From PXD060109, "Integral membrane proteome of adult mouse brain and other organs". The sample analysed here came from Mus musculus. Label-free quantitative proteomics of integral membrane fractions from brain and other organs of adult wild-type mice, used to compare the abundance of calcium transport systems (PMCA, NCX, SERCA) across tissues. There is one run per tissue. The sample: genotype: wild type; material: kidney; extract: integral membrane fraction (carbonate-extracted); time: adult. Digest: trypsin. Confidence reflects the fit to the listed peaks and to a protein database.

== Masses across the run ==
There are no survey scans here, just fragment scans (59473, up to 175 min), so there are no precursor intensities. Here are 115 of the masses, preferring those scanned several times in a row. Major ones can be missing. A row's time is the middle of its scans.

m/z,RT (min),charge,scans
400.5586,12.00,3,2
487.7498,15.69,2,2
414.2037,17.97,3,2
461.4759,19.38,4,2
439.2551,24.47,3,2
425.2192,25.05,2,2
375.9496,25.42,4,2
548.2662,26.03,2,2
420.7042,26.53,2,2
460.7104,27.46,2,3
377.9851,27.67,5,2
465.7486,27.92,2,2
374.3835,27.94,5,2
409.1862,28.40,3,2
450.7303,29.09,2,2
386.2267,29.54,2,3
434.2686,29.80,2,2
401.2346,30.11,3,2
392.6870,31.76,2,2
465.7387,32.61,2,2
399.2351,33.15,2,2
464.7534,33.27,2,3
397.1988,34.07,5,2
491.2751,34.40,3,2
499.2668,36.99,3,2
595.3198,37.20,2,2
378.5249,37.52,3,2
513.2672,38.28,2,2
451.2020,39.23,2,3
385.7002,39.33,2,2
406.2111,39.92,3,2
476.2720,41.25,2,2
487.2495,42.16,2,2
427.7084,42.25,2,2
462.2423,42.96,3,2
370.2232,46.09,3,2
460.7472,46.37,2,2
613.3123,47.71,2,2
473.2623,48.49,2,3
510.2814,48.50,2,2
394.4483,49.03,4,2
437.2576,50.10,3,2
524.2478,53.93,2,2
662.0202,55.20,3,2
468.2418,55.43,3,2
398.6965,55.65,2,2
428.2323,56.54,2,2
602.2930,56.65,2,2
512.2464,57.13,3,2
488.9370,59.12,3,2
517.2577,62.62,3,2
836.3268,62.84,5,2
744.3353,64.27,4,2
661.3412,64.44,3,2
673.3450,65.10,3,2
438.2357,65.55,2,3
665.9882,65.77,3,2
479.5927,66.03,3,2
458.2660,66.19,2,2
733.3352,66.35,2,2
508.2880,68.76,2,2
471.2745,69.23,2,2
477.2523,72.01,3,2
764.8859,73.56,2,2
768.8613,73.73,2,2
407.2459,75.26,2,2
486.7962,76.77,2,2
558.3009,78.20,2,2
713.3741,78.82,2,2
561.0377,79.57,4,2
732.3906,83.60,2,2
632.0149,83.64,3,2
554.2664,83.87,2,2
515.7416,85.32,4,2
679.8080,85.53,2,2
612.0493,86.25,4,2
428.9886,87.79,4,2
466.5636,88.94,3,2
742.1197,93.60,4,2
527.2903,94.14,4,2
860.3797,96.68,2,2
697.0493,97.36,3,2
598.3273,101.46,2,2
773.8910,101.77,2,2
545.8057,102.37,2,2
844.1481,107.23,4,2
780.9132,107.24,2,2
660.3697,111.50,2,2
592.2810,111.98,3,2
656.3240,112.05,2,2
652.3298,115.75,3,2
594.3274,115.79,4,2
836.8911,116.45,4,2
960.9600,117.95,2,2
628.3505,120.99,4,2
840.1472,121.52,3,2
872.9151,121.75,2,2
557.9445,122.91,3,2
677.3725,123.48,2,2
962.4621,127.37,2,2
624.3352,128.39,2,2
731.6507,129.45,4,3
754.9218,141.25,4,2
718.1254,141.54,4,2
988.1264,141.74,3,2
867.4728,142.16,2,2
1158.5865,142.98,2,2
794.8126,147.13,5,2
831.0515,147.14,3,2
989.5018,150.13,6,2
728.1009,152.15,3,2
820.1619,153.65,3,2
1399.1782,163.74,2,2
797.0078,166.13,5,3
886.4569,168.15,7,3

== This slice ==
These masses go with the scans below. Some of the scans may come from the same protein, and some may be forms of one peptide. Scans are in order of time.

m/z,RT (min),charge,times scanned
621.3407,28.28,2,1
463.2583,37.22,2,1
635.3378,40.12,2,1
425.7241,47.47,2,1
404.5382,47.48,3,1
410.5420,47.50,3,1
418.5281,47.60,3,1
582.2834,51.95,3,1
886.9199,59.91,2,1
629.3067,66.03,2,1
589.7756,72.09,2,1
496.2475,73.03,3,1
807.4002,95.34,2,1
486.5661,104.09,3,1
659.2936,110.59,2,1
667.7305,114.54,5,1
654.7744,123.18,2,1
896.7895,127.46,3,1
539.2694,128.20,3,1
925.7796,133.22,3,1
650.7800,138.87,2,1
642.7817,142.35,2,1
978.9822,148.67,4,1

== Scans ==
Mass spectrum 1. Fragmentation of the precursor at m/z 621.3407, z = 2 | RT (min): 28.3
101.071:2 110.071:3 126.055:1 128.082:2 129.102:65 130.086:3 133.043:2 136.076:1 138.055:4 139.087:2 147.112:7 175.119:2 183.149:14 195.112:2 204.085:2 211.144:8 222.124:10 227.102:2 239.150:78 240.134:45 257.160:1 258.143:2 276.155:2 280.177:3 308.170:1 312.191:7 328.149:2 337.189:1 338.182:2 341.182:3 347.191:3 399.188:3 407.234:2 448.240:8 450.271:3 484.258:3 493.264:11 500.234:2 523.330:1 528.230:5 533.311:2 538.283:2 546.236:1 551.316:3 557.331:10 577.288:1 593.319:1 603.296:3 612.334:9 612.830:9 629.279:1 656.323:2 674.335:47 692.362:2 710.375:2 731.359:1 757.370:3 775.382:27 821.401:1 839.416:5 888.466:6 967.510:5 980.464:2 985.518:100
Candidate: QKPITPETAEK
Certainty: 99%
Assignments: 101.071 [a1]; 129.102 [y1-H2O]; 130.086 [y1-NH3]; 147.112 [y1]; 183.149 [PI-CO internal]; 211.144 [PI internal]; 227.102 [PE internal]; 239.150 [b2-H2O]; 240.134 [b2-NH3]; 257.160 [b2]; 258.143 [y2-H2O]; 276.155 [y2]; 312.191 [PIT internal]; 328.149 [TPE internal]; 337.189 [b3-NH3]; 347.191 [y3]; 399.188 [PETA internal]; 448.240 [y4]; 450.271 [b4-NH3]; 484.258 [y9-H2O++]; 493.264 [y9++]; 528.230 [PETAE internal]; 538.283 [PITPE internal]; 551.316 [b5-NH3]; 612.334 [precursor-H2O++]; 612.830 [precursor-NH3++]; 656.323 [y6-H2O]; 674.335 [y6]; 757.370 [y7-H2O]; 775.382 [y7]; 888.466 [y8]; 967.510 [y9-H2O]; 985.518 [y9]

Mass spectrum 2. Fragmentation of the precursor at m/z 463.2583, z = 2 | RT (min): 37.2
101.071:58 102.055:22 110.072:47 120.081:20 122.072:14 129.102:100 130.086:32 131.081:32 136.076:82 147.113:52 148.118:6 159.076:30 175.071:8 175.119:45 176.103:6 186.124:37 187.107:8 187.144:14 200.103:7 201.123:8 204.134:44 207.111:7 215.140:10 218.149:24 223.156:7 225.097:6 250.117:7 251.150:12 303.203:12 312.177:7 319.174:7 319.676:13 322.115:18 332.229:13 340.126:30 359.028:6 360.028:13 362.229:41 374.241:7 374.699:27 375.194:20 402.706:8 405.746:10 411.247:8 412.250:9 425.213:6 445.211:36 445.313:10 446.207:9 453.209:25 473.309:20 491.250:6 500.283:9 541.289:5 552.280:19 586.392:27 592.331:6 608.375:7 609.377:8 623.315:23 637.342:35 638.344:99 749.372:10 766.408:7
Candidate: DSHLVAVGK
Certainty: 99%
Assignments: 110.072 [imm(H)]; 129.102 [y1-H2O]; 130.086 [y1-NH3]; 147.113 [y1]; 148.118 [y1 isotope]; 175.071 [a2]; 186.124 [y2-H2O]; 187.107 [y2-NH3]; 204.134 [y2]; 303.203 [y3]; 322.115 [b3-H2O]; 340.126 [b3]; 362.229 [y7++]; 374.241 [y4]; 405.746 [y8++]; 425.213 [a4]; 453.209 [b4]; 473.309 [y5]; 552.280 [b5]; 586.392 [y6]; 623.315 [b6]

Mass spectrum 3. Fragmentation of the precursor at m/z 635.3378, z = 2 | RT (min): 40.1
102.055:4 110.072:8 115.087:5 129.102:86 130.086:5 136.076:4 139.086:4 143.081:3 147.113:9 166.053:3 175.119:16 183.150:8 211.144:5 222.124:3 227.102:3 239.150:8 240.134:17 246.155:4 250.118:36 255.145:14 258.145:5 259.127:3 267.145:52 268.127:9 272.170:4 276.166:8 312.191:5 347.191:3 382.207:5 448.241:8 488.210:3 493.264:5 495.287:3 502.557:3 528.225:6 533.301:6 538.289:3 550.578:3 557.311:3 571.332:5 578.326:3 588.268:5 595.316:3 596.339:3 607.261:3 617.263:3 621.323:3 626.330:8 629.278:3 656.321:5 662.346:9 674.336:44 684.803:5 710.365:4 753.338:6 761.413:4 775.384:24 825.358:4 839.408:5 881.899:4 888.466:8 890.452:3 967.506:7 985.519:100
Compared with scan 1, the neutral mass is about 27.99 Da heavier. Shared peaks include that scan's y1, y3, y4, y6, y7, y8, y9 and y9++.
Candidate: (+27.99)-QKPITPETAEK
Certainty: 90%
Assignments: 102.055 [imm(E)]; 129.102 [y1-H2O]; 130.086 [y1-NH3]; 147.113 [y1]; 183.150 [PI-CO internal]; 211.144 [PI internal]; 227.102 [PE internal]; 258.145 [y2-H2O]; 259.127 [y2-NH3]; 267.145 [b2-H2O]; 268.127 [b2-NH3]; 312.191 [PIT internal]; 347.191 [y3]; 382.207 [b3]; 448.241 [y4]; 493.264 [y9++]; 495.287 [b4]; 538.289 [PITPE internal]; 557.311 [y10++]; 578.326 [b5-H2O]; 596.339 [b5]; 626.330 [precursor-H2O++]; 656.321 [y6-H2O]; 674.336 [y6]; 775.384 [y7]; 888.466 [y8]; 967.506 [y9-H2O]; 985.519 [y9]

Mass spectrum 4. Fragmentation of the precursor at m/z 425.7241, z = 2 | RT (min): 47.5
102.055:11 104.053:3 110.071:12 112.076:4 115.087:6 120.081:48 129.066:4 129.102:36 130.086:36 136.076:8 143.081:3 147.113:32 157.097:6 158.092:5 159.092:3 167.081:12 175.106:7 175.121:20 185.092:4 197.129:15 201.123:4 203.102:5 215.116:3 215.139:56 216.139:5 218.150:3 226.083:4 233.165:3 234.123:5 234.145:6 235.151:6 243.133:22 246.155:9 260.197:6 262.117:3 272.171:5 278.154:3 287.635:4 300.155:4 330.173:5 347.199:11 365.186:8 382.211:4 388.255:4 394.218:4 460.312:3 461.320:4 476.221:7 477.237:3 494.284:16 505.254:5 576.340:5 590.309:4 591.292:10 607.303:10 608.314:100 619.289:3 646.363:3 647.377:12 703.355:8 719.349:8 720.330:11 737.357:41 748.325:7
Candidate: LENFTAR
Certainty: 80%
Assignments: 102.055 [imm(E)]; 120.081 [imm(F)]; 158.092 [y1-NH3]; 175.121 [y1]; 215.139 [a2]; 234.123 [NF-CO internal]; 243.133 [b2]; 246.155 [y2]; 262.117 [NF internal]; 330.173 [y3-NH3]; 347.199 [y3]; 590.309 [y5-H2O]; 591.292 [y5-NH3]; 608.314 [y5]; 719.349 [y6-H2O]; 720.330 [y6-NH3]; 737.357 [y6]

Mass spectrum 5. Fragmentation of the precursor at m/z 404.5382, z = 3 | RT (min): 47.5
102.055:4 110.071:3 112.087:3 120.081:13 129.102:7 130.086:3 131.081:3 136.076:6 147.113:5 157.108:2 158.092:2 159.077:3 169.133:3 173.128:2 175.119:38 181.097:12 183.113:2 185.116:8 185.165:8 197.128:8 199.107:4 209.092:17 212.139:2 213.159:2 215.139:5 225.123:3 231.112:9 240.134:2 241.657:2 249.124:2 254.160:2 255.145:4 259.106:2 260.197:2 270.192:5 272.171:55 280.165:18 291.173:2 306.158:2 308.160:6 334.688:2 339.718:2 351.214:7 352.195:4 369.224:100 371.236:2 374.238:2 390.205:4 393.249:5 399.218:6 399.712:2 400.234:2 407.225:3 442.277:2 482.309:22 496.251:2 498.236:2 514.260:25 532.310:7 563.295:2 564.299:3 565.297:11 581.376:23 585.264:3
Candidate: RLEDISED(-18.01)PR
Certainty: 50%
Not ruled out: RLEDISE(-18.01)DPR, probability 20%; RLEDIS(-18.01)EDPR, probability 15%
These differ only in where the modification sits.
Assignments under the best match: 102.055 [imm(E)]; 112.087 [imm(R-NH3)]; 157.108 [y1-H2O]; 158.092 [y1-NH3]; 175.119 [y1]; 249.124 [b4-NH3++]; 254.160 [y2-H2O]; 255.145 [y2-NH3]; 270.192 [b2]; 272.171 [y2]; 371.236 [a3]; 496.251 [b4-H2O]; 498.236 [y4]; 514.260 [b4]; 585.264 [y5]

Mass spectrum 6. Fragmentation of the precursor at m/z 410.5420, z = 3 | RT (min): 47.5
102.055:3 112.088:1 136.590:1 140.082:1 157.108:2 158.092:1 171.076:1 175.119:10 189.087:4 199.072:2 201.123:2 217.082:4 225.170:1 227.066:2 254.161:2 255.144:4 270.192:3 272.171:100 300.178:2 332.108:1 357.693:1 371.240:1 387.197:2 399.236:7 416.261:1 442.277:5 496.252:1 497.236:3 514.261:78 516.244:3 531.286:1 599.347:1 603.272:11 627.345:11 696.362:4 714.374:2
Candidate: RLEDISEDPR
Certainty: 99%
Assignments: 102.055 [imm(E)]; 112.088 [imm(R-NH3)]; 136.590 [y2++]; 157.108 [y1-H2O]; 158.092 [y1-NH3]; 175.119 [y1]; 189.087 [SE-CO internal]; 199.072 [SE-H2O internal]; 201.123 [IS internal]; 217.082 [SE internal]; 254.161 [y2-H2O]; 255.144 [y2-NH3]; 270.192 [b2]; 272.171 [y2]; 332.108 [SED internal]; 357.693 [b6++]; 371.240 [a3]; 387.197 [y3]; 399.236 [b3]; 496.252 [b4-H2O]; 497.236 [b4-NH3]; 514.261 [b4]; 516.244 [y4]; 599.347 [a5]; 603.272 [y5]; 627.345 [b5]; 696.362 [b6-H2O]; 714.374 [b6]

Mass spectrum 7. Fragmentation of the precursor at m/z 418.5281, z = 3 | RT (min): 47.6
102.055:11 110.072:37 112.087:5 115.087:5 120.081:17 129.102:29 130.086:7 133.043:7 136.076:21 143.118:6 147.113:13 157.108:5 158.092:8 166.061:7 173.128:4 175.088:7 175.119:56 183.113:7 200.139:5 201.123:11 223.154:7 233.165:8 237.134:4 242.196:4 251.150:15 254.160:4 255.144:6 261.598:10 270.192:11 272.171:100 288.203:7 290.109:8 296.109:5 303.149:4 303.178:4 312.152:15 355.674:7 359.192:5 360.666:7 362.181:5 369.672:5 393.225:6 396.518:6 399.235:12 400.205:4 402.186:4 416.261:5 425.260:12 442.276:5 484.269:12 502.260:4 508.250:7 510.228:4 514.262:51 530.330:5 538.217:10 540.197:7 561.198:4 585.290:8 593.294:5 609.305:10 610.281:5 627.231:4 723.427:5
Against scan 6, the neutral mass is about 23.96 Da heavier. Recurring here: scan 6's b2, b3, b4, y1 and y2. Shifted by that mass: that scan's y4 to 540.197, y5 to 627.231.
Candidate: RLEDISEDPR with an aluminium ion in place of three protons (+23.958 Da) (unlocalised)
Certainty: 90%
Assignments: 102.055 [imm(E)]; 112.087 [imm(R-NH3)]; 157.108 [y1-H2O]; 158.092 [y1-NH3]; 175.119 [y1]; 242.196 [a2]; 254.160 [y2-H2O]; 255.144 [y2-NH3]; 261.598 [y4-H2O++]; 270.192 [b2]; 272.171 [y2]; 399.235 [b3]; 514.262 [b4]; 540.197 [y4]; 627.231 [y5]

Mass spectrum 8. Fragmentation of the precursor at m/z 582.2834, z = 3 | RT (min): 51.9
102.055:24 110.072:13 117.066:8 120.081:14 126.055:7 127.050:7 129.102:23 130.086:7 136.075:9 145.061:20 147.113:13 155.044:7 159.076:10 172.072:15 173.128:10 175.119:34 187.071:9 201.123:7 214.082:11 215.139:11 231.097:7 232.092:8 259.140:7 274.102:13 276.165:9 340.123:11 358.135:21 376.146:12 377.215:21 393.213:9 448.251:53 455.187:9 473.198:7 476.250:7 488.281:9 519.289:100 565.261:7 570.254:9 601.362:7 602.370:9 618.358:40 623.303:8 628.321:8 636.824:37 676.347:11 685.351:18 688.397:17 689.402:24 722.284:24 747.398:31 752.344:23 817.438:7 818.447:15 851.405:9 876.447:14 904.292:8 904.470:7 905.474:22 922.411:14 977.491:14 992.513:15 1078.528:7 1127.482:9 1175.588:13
Candidate: SGSGSPPPTTEEVAATTR
Certainty: 99%
Assignments: 102.055 [imm(E)]; 117.066 [a2]; 127.050 [b2-H2O]; 145.061 [b2]; 175.119 [y1]; 214.082 [b3-H2O]; 231.097 [TE internal]; 232.092 [b3]; 259.140 [y2-NH3]; 276.165 [y2]; 358.135 [b5-H2O]; 376.146 [b5]; 377.215 [y3]; 393.213 [PPPT internal]; 448.251 [y4]; 455.187 [b6-H2O]; 473.198 [b6]; 519.289 [y5]; 570.254 [b7]; 618.358 [y6]; 623.303 [PPPTTE internal]; 636.824 [y12++]; 676.347 [y13-H2O++]; 685.351 [y13++]; 747.398 [y7]; 876.447 [y8]; 977.491 [y9]; 1078.528 [y10]; 1127.482 [b12]; 1175.588 [y11]
Probable co-eluting peptide: GNSSESIEAIR [z=2] - 172.072 [b2]; 488.281 [y4]; 688.397 [y6]; 817.438 [y7]; 904.470 [y8]

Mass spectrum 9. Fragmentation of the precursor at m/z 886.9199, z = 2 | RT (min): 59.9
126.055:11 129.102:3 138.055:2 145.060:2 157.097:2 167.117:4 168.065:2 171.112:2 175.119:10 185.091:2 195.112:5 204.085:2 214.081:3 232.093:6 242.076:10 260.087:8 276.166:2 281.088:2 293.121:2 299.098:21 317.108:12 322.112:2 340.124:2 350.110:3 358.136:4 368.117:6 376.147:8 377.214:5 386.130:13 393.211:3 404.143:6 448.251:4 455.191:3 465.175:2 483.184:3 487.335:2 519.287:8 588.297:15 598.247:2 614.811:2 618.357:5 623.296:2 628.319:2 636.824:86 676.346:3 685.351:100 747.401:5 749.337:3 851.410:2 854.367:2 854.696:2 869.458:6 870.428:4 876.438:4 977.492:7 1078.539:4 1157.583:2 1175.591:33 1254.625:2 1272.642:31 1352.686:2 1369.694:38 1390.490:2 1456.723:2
Compared with scan 8, the neutral mass is about 28.00 Da heavier. Shared peaks include that scan's y6, y7, y8, y9, y10, y11, y12++ and y13++. Shifted by that mass: that scan's b3 to 260.087, b5 to 404.143, b7 to 598.247.
Candidate: (+27.99)-SGSGSPPPTTEEVAATTR
Certainty: 65%
Not ruled out: SGS(+27.99)GSPPPTTEEVAATTR, probability 20%
These differ only in where the modification sits.
Assignments under the best match: 145.060 [a2]; 157.097 [SP-CO internal]; 167.117 [PP-CO internal]; 171.112 [VA internal]; 175.119 [y1]; 185.091 [SP internal]; 195.112 [PP internal]; 232.093 [a3]; 242.076 [b3-H2O]; 260.087 [b3]; 276.166 [y2]; 299.098 [b4-H2O]; 317.108 [b4]; 376.147 [a5]; 377.214 [y3]; 386.130 [b5-H2O]; 393.211 [PPPT internal]; 404.143 [b5]; 448.251 [y4]; 483.184 [b6-H2O]; 519.287 [y5]; 588.297 [y11++]; 598.247 [b7]; 618.357 [y6]; 628.319 [y12-NH3++]; 636.824 [y12++]; 676.346 [y13-H2O++]; 685.351 [y13++]; 747.401 [y7]; 876.438 [y8]; 977.492 [y9]; 1078.539 [y10]; 1157.583 [y11-H2O]; 1175.591 [y11]; 1254.625 [y12-H2O]; 1272.642 [y12]; 1369.694 [y13]; 1456.723 [y14]

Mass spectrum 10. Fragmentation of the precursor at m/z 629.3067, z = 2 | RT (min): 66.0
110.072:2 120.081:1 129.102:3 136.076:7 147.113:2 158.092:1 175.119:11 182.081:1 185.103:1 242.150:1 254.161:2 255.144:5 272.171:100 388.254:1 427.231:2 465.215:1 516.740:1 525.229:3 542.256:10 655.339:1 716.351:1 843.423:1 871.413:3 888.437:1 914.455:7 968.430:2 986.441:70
Relative to scan 6, this peptide measures about 27.99 Da heavier. The peaks in common include scan 6's y1 and y2. Shifted by that mass: scan 6's b3 to 427.231, b4 to 542.256, b5 to 655.339.
Candidate: (+27.99)-RLEDISEDPR
Certainty: 85%
Assignments: 158.092 [y1-NH3]; 175.119 [y1]; 185.103 [b1]; 254.161 [y2-H2O]; 255.144 [y2-NH3]; 272.171 [y2]; 427.231 [b3]; 525.229 [b4-NH3]; 542.256 [b4]; 655.339 [b5]; 716.351 [y6]; 843.423 [a7]; 871.413 [b7]; 968.430 [b8-H2O]; 986.441 [b8]

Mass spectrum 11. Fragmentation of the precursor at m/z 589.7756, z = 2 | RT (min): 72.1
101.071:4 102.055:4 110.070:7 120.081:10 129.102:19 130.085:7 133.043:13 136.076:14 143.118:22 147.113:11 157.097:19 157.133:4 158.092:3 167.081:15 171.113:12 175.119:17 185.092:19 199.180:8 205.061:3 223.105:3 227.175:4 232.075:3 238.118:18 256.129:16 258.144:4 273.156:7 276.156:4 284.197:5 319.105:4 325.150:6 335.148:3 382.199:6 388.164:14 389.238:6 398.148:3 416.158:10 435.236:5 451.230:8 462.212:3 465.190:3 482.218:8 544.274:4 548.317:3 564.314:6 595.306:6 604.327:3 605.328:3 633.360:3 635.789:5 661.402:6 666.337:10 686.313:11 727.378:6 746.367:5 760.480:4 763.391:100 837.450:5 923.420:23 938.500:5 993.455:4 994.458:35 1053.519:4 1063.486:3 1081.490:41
Candidate: PSAC(+57.02)PALFC(+57.02)R
Certainty: 99%
Assignments: 120.081 [imm(F)]; 133.043 [imm(C(cam))]; 157.097 [a2]; 158.092 [y1-NH3]; 167.081 [b2-H2O]; 175.119 [y1]; 185.092 [b2]; 232.075 [AC(+57.02) internal]; 238.118 [b3-H2O]; 256.129 [b3]; 319.105 [SAC(+57.02) internal]; 335.148 [y2]; 382.199 [y6++]; 388.164 [a4]; 398.148 [b4-H2O]; 416.158 [b4]; 462.212 [y7++]; 465.190 [y3-NH3]; 482.218 [y3]; 595.306 [y4]; 666.337 [y5]; 746.367 [y6-NH3]; 763.391 [y6]; 923.420 [y7]; 994.458 [y8]; 1063.486 [y9-H2O]; 1081.490 [y9]

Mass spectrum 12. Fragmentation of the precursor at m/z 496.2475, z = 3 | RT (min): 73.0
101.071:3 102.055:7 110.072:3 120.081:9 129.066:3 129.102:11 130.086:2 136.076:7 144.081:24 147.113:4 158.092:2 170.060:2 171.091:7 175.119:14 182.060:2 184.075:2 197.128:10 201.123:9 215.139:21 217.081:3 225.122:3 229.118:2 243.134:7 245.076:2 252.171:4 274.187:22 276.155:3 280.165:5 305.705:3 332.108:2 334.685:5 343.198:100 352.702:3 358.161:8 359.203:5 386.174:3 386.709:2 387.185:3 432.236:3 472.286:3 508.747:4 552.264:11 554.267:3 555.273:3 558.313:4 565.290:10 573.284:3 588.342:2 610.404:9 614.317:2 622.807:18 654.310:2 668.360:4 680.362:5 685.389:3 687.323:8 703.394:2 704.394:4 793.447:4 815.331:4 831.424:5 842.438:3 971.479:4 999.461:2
Candidate: LEDISEDPRWAR
Certainty: 99%
Assignments: 102.055 [imm(E)]; 158.092 [y1-NH3]; 175.119 [y1]; 201.123 [IS internal]; 215.139 [a2]; 217.081 [SE internal]; 225.122 [b2-H2O]; 229.118 [DI internal]; 243.134 [b2]; 245.076 [ED internal]; 332.108 [SED internal]; 334.685 [y5-NH3++]; 343.198 [y5++]; 358.161 [b3]; 432.236 [y3]; 508.747 [y8++]; 565.290 [y9++]; 588.342 [y4]; 622.807 [y10++]; 668.360 [y5-NH3]; 685.389 [y5]; 687.323 [b6]; 999.461 [y8-NH3]

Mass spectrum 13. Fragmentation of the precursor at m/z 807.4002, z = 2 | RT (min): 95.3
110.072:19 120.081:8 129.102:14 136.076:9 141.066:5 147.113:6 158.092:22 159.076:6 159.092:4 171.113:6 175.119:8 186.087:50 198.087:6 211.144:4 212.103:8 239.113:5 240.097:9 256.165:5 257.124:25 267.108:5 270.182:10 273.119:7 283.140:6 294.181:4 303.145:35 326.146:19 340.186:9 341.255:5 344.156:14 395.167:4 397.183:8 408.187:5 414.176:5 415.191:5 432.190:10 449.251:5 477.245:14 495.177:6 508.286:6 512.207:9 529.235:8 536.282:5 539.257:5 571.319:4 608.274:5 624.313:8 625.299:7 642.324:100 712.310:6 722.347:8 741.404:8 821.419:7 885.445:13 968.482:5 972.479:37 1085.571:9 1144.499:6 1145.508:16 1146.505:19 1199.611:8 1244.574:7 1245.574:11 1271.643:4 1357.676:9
Candidate: NAASANISGSVPLEHF
Certainty: 99%
Assignments: 110.072 [imm(H)]; 120.081 [imm(F)]; 141.066 [AS-H2O internal]; 158.092 [a2]; 159.076 [AS internal]; 186.087 [b2]; 211.144 [PL internal]; 239.113 [b3-H2O]; 240.097 [b3-NH3]; 257.124 [b3]; 267.108 [EH internal]; 273.119 [SAN internal]; 303.145 [y2]; 326.146 [b4-H2O]; 340.186 [PLE internal]; 344.156 [b4]; 397.183 [b5-H2O]; 414.176 [y3-H2O]; 415.191 [b5]; 432.190 [y3]; 477.245 [PLEH internal]; 512.207 [b6-NH3]; 529.235 [b6]; 624.313 [b7-H2O]; 625.299 [b7-NH3]; 642.324 [b7]; 741.404 [y6]; 885.445 [y8]; 972.479 [b11]; 1085.571 [y10]; 1199.611 [y11]; 1357.676 [y13]

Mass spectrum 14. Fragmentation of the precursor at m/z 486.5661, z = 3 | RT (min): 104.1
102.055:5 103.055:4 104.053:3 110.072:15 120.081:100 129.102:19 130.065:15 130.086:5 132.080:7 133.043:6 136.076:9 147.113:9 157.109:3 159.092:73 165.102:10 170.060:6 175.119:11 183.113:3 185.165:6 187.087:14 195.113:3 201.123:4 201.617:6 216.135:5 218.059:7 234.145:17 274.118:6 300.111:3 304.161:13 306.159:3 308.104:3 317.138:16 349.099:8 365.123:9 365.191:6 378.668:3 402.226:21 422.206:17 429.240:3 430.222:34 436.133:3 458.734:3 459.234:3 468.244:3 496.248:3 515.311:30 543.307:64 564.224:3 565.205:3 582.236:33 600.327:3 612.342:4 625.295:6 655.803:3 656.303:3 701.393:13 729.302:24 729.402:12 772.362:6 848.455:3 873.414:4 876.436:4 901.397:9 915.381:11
Candidate: RC(+57.02)LLWFC(+57.02)GMSK
Certainty: 99%
Assignments: 104.053 [imm(M)]; 120.081 [imm(F)]; 129.102 [y1-H2O]; 130.086 [y1-NH3]; 133.043 [imm(C(cam))]; 147.113 [y1]; 159.092 [imm(W)]; 216.135 [y2-H2O]; 218.059 [C(+57.02)G internal]; 234.145 [y2]; 300.111 [b2-NH3]; 308.104 [FC(+57.02) internal]; 317.138 [b2]; 349.099 [C(+57.02)GM internal]; 365.191 [y3]; 402.226 [a3]; 422.206 [y4]; 430.222 [b3]; 436.133 [C(+57.02)GMS internal]; 515.311 [a4]; 543.307 [b4]; 564.224 [y5-H2O]; 565.205 [y5-NH3]; 582.236 [y5]; 729.302 [y6]; 915.381 [y7]

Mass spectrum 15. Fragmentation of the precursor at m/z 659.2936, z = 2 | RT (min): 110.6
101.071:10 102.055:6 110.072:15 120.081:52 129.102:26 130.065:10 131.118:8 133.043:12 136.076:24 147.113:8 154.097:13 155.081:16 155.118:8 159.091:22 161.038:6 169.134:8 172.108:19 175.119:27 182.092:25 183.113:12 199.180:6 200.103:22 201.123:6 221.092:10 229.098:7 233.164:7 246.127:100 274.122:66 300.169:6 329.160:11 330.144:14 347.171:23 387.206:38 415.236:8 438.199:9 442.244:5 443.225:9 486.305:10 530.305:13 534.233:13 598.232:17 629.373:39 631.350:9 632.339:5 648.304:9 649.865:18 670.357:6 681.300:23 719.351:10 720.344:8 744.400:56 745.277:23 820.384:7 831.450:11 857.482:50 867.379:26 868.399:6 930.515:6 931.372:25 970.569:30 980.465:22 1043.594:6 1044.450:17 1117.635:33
Candidate: C(+57.02)LLWFC(+57.02)GM(+15.99)SK
Certainty: 99%
Assignments: 120.081 [imm(F)]; 129.102 [y1-H2O]; 133.043 [a1]; 147.113 [y1]; 159.091 [imm(W)]; 246.127 [a2]; 274.122 [b2]; 387.206 [b3]; 438.199 [y4]; 534.233 [y5-CH4SO]; 598.232 [y5]; 681.300 [y6-CH4SO]; 720.344 [b5]; 867.379 [y7-CH4SO]; 931.372 [y7]; 980.465 [y8-CH4SO]; 1044.450 [y8]
Probable co-eluting peptide: QAFLLDVQNIR [z=2] - 175.119 [y1]; 200.103 [b2]; 347.171 [b3]; 530.305 [y4]; 629.373 [y5]; 744.400 [y6]; 857.482 [y7]; 970.569 [y8]; 1117.635 [y9]

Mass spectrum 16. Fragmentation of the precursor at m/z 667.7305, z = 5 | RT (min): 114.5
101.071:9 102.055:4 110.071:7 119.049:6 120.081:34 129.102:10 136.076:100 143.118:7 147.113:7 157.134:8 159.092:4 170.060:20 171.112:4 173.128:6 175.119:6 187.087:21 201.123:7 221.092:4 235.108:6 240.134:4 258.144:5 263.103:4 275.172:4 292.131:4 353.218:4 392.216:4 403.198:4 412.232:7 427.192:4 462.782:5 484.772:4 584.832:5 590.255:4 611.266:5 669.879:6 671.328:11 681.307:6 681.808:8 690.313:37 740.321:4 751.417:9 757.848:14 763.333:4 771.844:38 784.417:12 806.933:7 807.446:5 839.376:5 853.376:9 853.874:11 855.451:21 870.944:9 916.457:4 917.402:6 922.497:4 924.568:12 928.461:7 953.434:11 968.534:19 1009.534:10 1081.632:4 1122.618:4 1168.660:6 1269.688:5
Candidate: AIGHNHEGHPNTNYYQYGLSILALC(+57.02)VHQK
Certainty: 99%
Assignments: 101.071 [imm(Q)]; 102.055 [imm(E)]; 110.071 [imm(H)]; 129.102 [y1-H2O]; 136.076 [imm(Y)]; 143.118 [IG-CO internal]; 147.113 [y1]; 157.134 [a2]; 171.112 [IG internal]; 173.128 [LS-CO internal]; 201.123 [LS internal]; 221.092 [YG internal]; 258.144 [y2-NH3]; 275.172 [y2]; 292.131 [YQ internal]; 412.232 [y3]; 427.192 [PNTN internal]; 484.772 [y8++]; 584.832 [y10++]; 590.255 [PNTNY internal]; 669.879 [y12++]; 671.328 [y5]; 681.307 [b13-H2O++]; 681.808 [b13-NH3++]; 690.313 [b13++]; 751.417 [y13++]; 763.333 [b14-NH3++]; 771.844 [b14++]; 784.417 [y6]; 806.933 [y14-NH3++]; 853.376 [b15++]; 853.874 [b15++ isotope]; 855.451 [y7]; 917.402 [b16++]; 953.434 [b9]; 968.534 [y8]; 1081.632 [y9]; 1168.660 [y10]
Probable co-eluting peptide: FDGGEEVFLSGEFNSLKK [z=3] - 263.103 [b2]; 922.497 [y8]; 1009.534 [y9]; 1122.618 [y10]; 1269.688 [y11]

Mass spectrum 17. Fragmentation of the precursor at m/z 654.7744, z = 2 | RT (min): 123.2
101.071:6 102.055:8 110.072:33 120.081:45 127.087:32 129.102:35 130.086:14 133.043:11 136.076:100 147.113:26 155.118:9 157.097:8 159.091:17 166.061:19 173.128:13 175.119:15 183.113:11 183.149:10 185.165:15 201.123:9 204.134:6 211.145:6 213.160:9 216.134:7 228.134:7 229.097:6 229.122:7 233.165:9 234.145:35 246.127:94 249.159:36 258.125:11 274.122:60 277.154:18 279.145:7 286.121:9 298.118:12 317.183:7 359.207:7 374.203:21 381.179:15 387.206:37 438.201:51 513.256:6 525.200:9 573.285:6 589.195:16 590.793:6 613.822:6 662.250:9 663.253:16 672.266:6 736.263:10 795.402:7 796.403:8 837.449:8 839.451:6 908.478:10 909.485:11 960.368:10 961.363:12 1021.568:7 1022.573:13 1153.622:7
Against scan 15, this peptide measures about 9.04 Da lighter. The peaks in common include that scan's b2, b3, y1 and y4. Shifted by that mass: scan 15's y5 to 589.195.
Candidate: C(+57.02)LLWFC(+47.98)GM(+15.99)SK
Certainty: 90%
Assignments: 120.081 [imm(F)]; 129.102 [y1-H2O]; 130.086 [y1-NH3]; 133.043 [a1]; 147.113 [y1]; 159.091 [imm(W)]; 216.134 [y2-H2O]; 234.145 [y2]; 246.127 [a2]; 274.122 [b2]; 317.183 [y3-CH4SO]; 359.207 [a3]; 374.203 [y4-CH4SO]; 381.179 [y3]; 387.206 [b3]; 438.201 [y4]; 525.200 [y5-CH4SO]; 573.285 [b4]; 589.195 [y5]; 672.266 [y6-CH4SO]; 736.263 [y6]

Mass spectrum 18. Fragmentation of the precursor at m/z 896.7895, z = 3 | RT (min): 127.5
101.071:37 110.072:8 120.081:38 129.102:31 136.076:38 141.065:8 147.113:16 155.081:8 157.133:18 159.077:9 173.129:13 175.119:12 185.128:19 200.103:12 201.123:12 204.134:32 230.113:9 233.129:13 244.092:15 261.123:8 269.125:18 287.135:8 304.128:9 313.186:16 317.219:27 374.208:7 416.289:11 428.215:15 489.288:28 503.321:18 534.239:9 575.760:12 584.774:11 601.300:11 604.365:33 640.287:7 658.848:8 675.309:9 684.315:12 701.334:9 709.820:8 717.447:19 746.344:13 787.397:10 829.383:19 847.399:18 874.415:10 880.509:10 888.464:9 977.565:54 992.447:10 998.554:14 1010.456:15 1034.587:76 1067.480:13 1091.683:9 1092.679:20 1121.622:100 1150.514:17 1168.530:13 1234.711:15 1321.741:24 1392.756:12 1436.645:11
Candidate: LAQDGGGFTYGTQASLSGPYLTSVLGK
Certainty: 99%
Assignments: 101.071 [imm(Q)]; 120.081 [imm(F)]; 129.102 [y1-H2O]; 136.076 [imm(Y)]; 141.065 [GT-H2O internal]; 147.113 [y1]; 155.081 [GP internal]; 157.133 [a2]; 159.077 [GT internal]; 173.129 [SL-CO internal]; 185.128 [b2]; 200.103 [AQ internal]; 201.123 [SL internal]; 204.134 [y2]; 230.113 [TQ internal]; 233.129 [PY-CO internal]; 244.092 [QD internal]; 261.123 [PY internal]; 269.125 [GTQ-H2O internal]; 287.135 [GTQ internal]; 313.186 [b3]; 317.219 [y3]; 374.208 [PYL internal]; 416.289 [y4]; 428.215 [b4]; 489.288 [y9++]; 503.321 [y5]; 604.365 [y6]; 717.447 [y7]; 746.344 [b8]; 829.383 [b9-H2O]; 847.399 [b9]; 880.509 [y8]; 977.565 [y9]; 992.447 [b10-H2O]; 1010.456 [b10]; 1034.587 [y10]; 1067.480 [b11]; 1121.622 [y11]; 1150.514 [b12-H2O]; 1168.530 [b12]; 1234.711 [y12]; 1321.741 [y13]; 1392.756 [y14]; 1436.645 [b15-H2O]

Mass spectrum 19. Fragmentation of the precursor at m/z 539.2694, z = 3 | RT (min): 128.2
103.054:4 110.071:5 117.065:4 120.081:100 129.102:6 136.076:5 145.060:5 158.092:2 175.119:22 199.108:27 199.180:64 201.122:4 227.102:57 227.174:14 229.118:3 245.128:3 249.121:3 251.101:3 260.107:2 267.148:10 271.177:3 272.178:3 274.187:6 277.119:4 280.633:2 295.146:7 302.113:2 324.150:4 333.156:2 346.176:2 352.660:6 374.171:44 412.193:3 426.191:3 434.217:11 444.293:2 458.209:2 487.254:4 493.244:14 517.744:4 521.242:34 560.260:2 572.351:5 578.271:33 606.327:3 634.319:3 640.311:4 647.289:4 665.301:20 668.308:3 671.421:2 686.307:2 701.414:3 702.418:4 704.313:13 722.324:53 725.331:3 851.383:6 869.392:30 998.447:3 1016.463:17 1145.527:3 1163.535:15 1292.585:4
Candidate: LIPEFFFGSGSC(+57.02)VR
Certainty: 99%
Assignments: 117.065 [GS-CO internal]; 120.081 [imm(F)]; 145.060 [GS internal]; 158.092 [y1-NH3]; 175.119 [y1]; 199.108 [PE-CO internal]; 199.180 [a2]; 227.102 [PE internal]; 227.174 [b2]; 249.121 [EF-CO internal]; 260.107 [C(+57.02)V internal]; 267.148 [FF-CO internal]; 274.187 [y2]; 277.119 [EF internal]; 280.633 [y5-H2O++]; 295.146 [FF internal]; 324.150 [y6-H2O++]; 333.156 [y6++]; 352.660 [y7-H2O++]; 374.171 [PEF internal]; 426.191 [y8-H2O++]; 434.217 [y3]; 487.254 [IPEF internal]; 521.242 [y4]; 560.260 [y5-H2O]; 578.271 [y5]; 647.289 [y6-H2O]; 665.301 [y6]; 668.308 [PEFFF internal]; 686.307 [y12-H2O++]; 704.313 [y7-H2O]; 722.324 [y7]; 725.331 [PEFFFG internal]; 851.383 [y8-H2O]; 869.392 [y8]; 998.447 [y9-H2O]; 1016.463 [y9]; 1145.527 [y10-H2O]; 1163.535 [y10]; 1292.585 [y11]

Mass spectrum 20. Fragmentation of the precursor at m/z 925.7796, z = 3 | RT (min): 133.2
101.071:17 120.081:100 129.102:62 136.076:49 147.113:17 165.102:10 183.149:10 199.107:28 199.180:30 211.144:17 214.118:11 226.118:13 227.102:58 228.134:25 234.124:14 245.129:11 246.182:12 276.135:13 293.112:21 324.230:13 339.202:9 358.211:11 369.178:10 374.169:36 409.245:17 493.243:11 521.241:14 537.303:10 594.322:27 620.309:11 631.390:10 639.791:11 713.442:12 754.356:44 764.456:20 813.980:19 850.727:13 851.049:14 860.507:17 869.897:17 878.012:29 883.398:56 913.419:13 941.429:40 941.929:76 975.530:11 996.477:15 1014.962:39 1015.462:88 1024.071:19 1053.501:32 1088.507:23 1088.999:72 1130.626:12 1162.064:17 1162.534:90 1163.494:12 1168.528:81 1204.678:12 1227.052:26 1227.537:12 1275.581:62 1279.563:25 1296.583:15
Candidate: LIPEFFFGSGSC(+57.02)VRPSAC(+57.02)PALFC(+57.02)R
Certainty: 60%
Assignments: 120.081 [imm(F)]; 199.180 [a2]; 324.230 [b3]; 941.429 [y17++]; 941.929 [y17++ isotope]; 1014.962 [y18++]; 1015.462 [y18++ isotope]; 1088.507 [y19++]

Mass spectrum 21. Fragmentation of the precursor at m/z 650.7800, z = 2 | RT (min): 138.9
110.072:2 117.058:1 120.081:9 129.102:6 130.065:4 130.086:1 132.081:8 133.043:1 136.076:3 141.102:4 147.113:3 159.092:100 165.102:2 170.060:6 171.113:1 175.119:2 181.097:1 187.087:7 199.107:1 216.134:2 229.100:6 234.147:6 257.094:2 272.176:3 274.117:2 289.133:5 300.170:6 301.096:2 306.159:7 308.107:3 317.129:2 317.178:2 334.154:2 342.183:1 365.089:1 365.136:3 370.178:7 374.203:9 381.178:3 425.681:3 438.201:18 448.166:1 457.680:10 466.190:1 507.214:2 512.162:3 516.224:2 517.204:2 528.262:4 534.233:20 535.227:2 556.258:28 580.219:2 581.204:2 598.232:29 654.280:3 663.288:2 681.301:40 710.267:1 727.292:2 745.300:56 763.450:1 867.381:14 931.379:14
Relative to scan 15, the neutral mass is about 17.03 Da lighter. The peaks in common include scan 15's y1, y4, y5 and y7. Moved by the same mass: that scan's b2 to 257.094, b3 to 370.178.
Candidate: C(+39.99)LLWFC(+57.02)GM(+15.99)SK
Certainty: 75%
Assignments: 120.081 [imm(F)]; 129.102 [y1-H2O]; 130.086 [y1-NH3]; 133.043 [imm(C(cam))]; 147.113 [y1]; 159.092 [imm(W)]; 216.134 [y2-H2O]; 229.100 [a2]; 234.147 [y2]; 257.094 [b2]; 272.176 [LW-CO internal]; 300.170 [LW internal]; 306.159 [WF-CO internal]; 308.107 [FC(+57.02) internal]; 334.154 [WF internal]; 342.183 [a3]; 370.178 [b3]; 374.203 [y4-CH4SO]; 381.178 [y3]; 438.201 [y4]; 457.680 [y7-NH3++]; 466.190 [y7++]; 512.162 [FC(+57.02)GM(+15.99) internal]; 528.262 [a4]; 534.233 [y5-CH4SO]; 556.258 [b4]; 580.219 [y5-H2O]; 581.204 [y5-NH3]; 598.232 [y5]; 681.301 [y6-CH4SO]; 727.292 [y6-H2O]; 745.300 [y6]; 867.381 [y7-CH4SO]; 931.379 [y7]

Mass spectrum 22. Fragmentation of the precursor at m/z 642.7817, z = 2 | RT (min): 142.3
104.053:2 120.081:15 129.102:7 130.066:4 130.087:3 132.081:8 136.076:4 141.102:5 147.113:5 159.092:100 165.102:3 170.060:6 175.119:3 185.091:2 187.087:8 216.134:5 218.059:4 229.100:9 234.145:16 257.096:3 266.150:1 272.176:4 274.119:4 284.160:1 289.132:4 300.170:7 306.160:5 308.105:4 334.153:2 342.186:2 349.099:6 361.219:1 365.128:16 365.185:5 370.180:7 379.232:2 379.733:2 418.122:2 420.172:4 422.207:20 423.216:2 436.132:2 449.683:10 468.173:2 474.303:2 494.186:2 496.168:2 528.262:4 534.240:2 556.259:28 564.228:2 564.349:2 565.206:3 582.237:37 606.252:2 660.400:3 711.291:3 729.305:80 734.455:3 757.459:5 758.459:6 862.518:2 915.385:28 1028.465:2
Compared with scan 14, this peptide measures about 173.13 Da lighter. The peaks in common include scan 14's y1, y2, y3, y4, y5, y6 and y7. Shifted by that mass: that scan's b3 to 257.096 (b2 here), b4 to 370.180 (b3 here).
Candidate: C(+39.99)LLWFC(+57.02)GMSK
Certainty: 75%
Assignments: 104.053 [imm(M)]; 120.081 [imm(F)]; 129.102 [y1-H2O]; 130.087 [y1-NH3]; 147.113 [y1]; 159.092 [imm(W)]; 216.134 [y2-H2O]; 218.059 [C(+57.02)G internal]; 229.100 [a2]; 234.145 [y2]; 257.096 [b2]; 272.176 [LW-CO internal]; 300.170 [LW internal]; 306.160 [WF-CO internal]; 308.105 [FC(+57.02) internal]; 334.153 [WF internal]; 342.186 [a3]; 349.099 [C(+57.02)GM internal]; 365.128 [FC(+57.02)G internal]; 365.185 [y3]; 370.180 [b3]; 422.207 [y4]; 436.132 [C(+57.02)GMS internal]; 449.683 [y7-NH3++]; 494.186 [WFC(+57.02) internal]; 496.168 [FC(+57.02)GM internal]; 528.262 [a4]; 556.259 [b4]; 564.228 [y5-H2O]; 565.206 [y5-NH3]; 582.237 [y5]; 711.291 [y6-H2O]; 729.305 [y6]; 915.385 [y7]; 1028.465 [y8]

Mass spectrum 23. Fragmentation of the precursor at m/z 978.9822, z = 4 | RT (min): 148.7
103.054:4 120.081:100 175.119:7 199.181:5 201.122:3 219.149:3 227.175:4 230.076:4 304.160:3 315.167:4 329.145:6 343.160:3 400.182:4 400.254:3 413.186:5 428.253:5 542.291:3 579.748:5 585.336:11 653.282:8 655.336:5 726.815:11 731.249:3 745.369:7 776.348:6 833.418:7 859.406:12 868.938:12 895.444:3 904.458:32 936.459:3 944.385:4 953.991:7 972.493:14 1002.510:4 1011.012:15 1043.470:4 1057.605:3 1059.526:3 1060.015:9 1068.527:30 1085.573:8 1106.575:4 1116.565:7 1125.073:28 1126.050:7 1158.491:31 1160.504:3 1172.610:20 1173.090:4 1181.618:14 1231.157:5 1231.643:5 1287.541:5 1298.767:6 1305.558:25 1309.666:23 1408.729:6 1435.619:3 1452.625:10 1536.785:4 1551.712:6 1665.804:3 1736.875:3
Candidate: unassigned

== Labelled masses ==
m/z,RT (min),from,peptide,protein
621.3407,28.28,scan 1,QKPITPETAEK,Cdc42
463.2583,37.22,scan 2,DSHLVAVGK,Dnase1
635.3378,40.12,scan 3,(+27.99)-QKPITPETAEK,Cdc42
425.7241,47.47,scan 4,LENFTAR (uncertain),"Aqp7, if the peptide is right"
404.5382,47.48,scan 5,RLEDISED(-18.01)PR (site uncertain),Slc5a2
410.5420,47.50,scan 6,RLEDISEDPR,Slc5a2
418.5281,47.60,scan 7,"RLEDISEDPR and an aluminium ion in place of three protons (+23.958 Da), position not fixed by the fragments",Slc5a2
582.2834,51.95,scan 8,SGSGSPPPTTEEVAATTR,Slc5a2
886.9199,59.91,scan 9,(+27.99)-SGSGSPPPTTEEVAATTR (site uncertain),Slc5a2
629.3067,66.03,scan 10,(+27.99)-RLEDISEDPR,Slc5a2
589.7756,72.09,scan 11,PSAC(+57.02)PALFC(+57.02)R,Slc5a2
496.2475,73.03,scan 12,LEDISEDPRWAR,Slc5a2
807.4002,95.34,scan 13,NAASANISGSVPLEHF,Aqp7
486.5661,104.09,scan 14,RC(+57.02)LLWFC(+57.02)GMSK,Slc5a2
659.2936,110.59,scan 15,C(+57.02)LLWFC(+57.02)GM(+15.99)SK,Slc5a2
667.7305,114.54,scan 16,AIGHNHEGHPNTNYYQYGLSILALC(+57.02)VHQK,Tcn2
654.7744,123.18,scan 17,C(+57.02)LLWFC(+47.98)GM(+15.99)SK,Slc5a2
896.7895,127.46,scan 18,LAQDGGGFTYGTQASLSGPYLTSVLGK,Tcn2
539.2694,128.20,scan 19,LIPEFFFGSGSC(+57.02)VR,Slc5a2
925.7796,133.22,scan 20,LIPEFFFGSGSC(+57.02)VRPSAC(+57.02)PALFC(+57.02)R (uncertain),"Slc5a2, if the peptide is right"
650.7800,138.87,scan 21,C(+39.99)LLWFC(+57.02)GM(+15.99)SK (uncertain),"Slc5a2, if the peptide is right"
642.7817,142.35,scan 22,C(+39.99)LLWFC(+57.02)GMSK (uncertain),"Slc5a2, if the peptide is right"
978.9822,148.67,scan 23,not assigned,-

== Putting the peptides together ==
- Scans 5, 6, 7, 8, 9, 10, 11, 12, 14, 15, 17 and 19: 7 peptides of Sodium/glucose cotransporter 2 (Slc5a2, Q923I7). These scans cover residues 498-521 and 608-649 of its 670 residues. Scans 20, 21 and 22 may belong here too.
- Scans 16 and 18: 2 peptides of Transcobalamin-2 (Tcn2, O88968). These scans cover residues 141-169 and 364-390 of its 430 residues.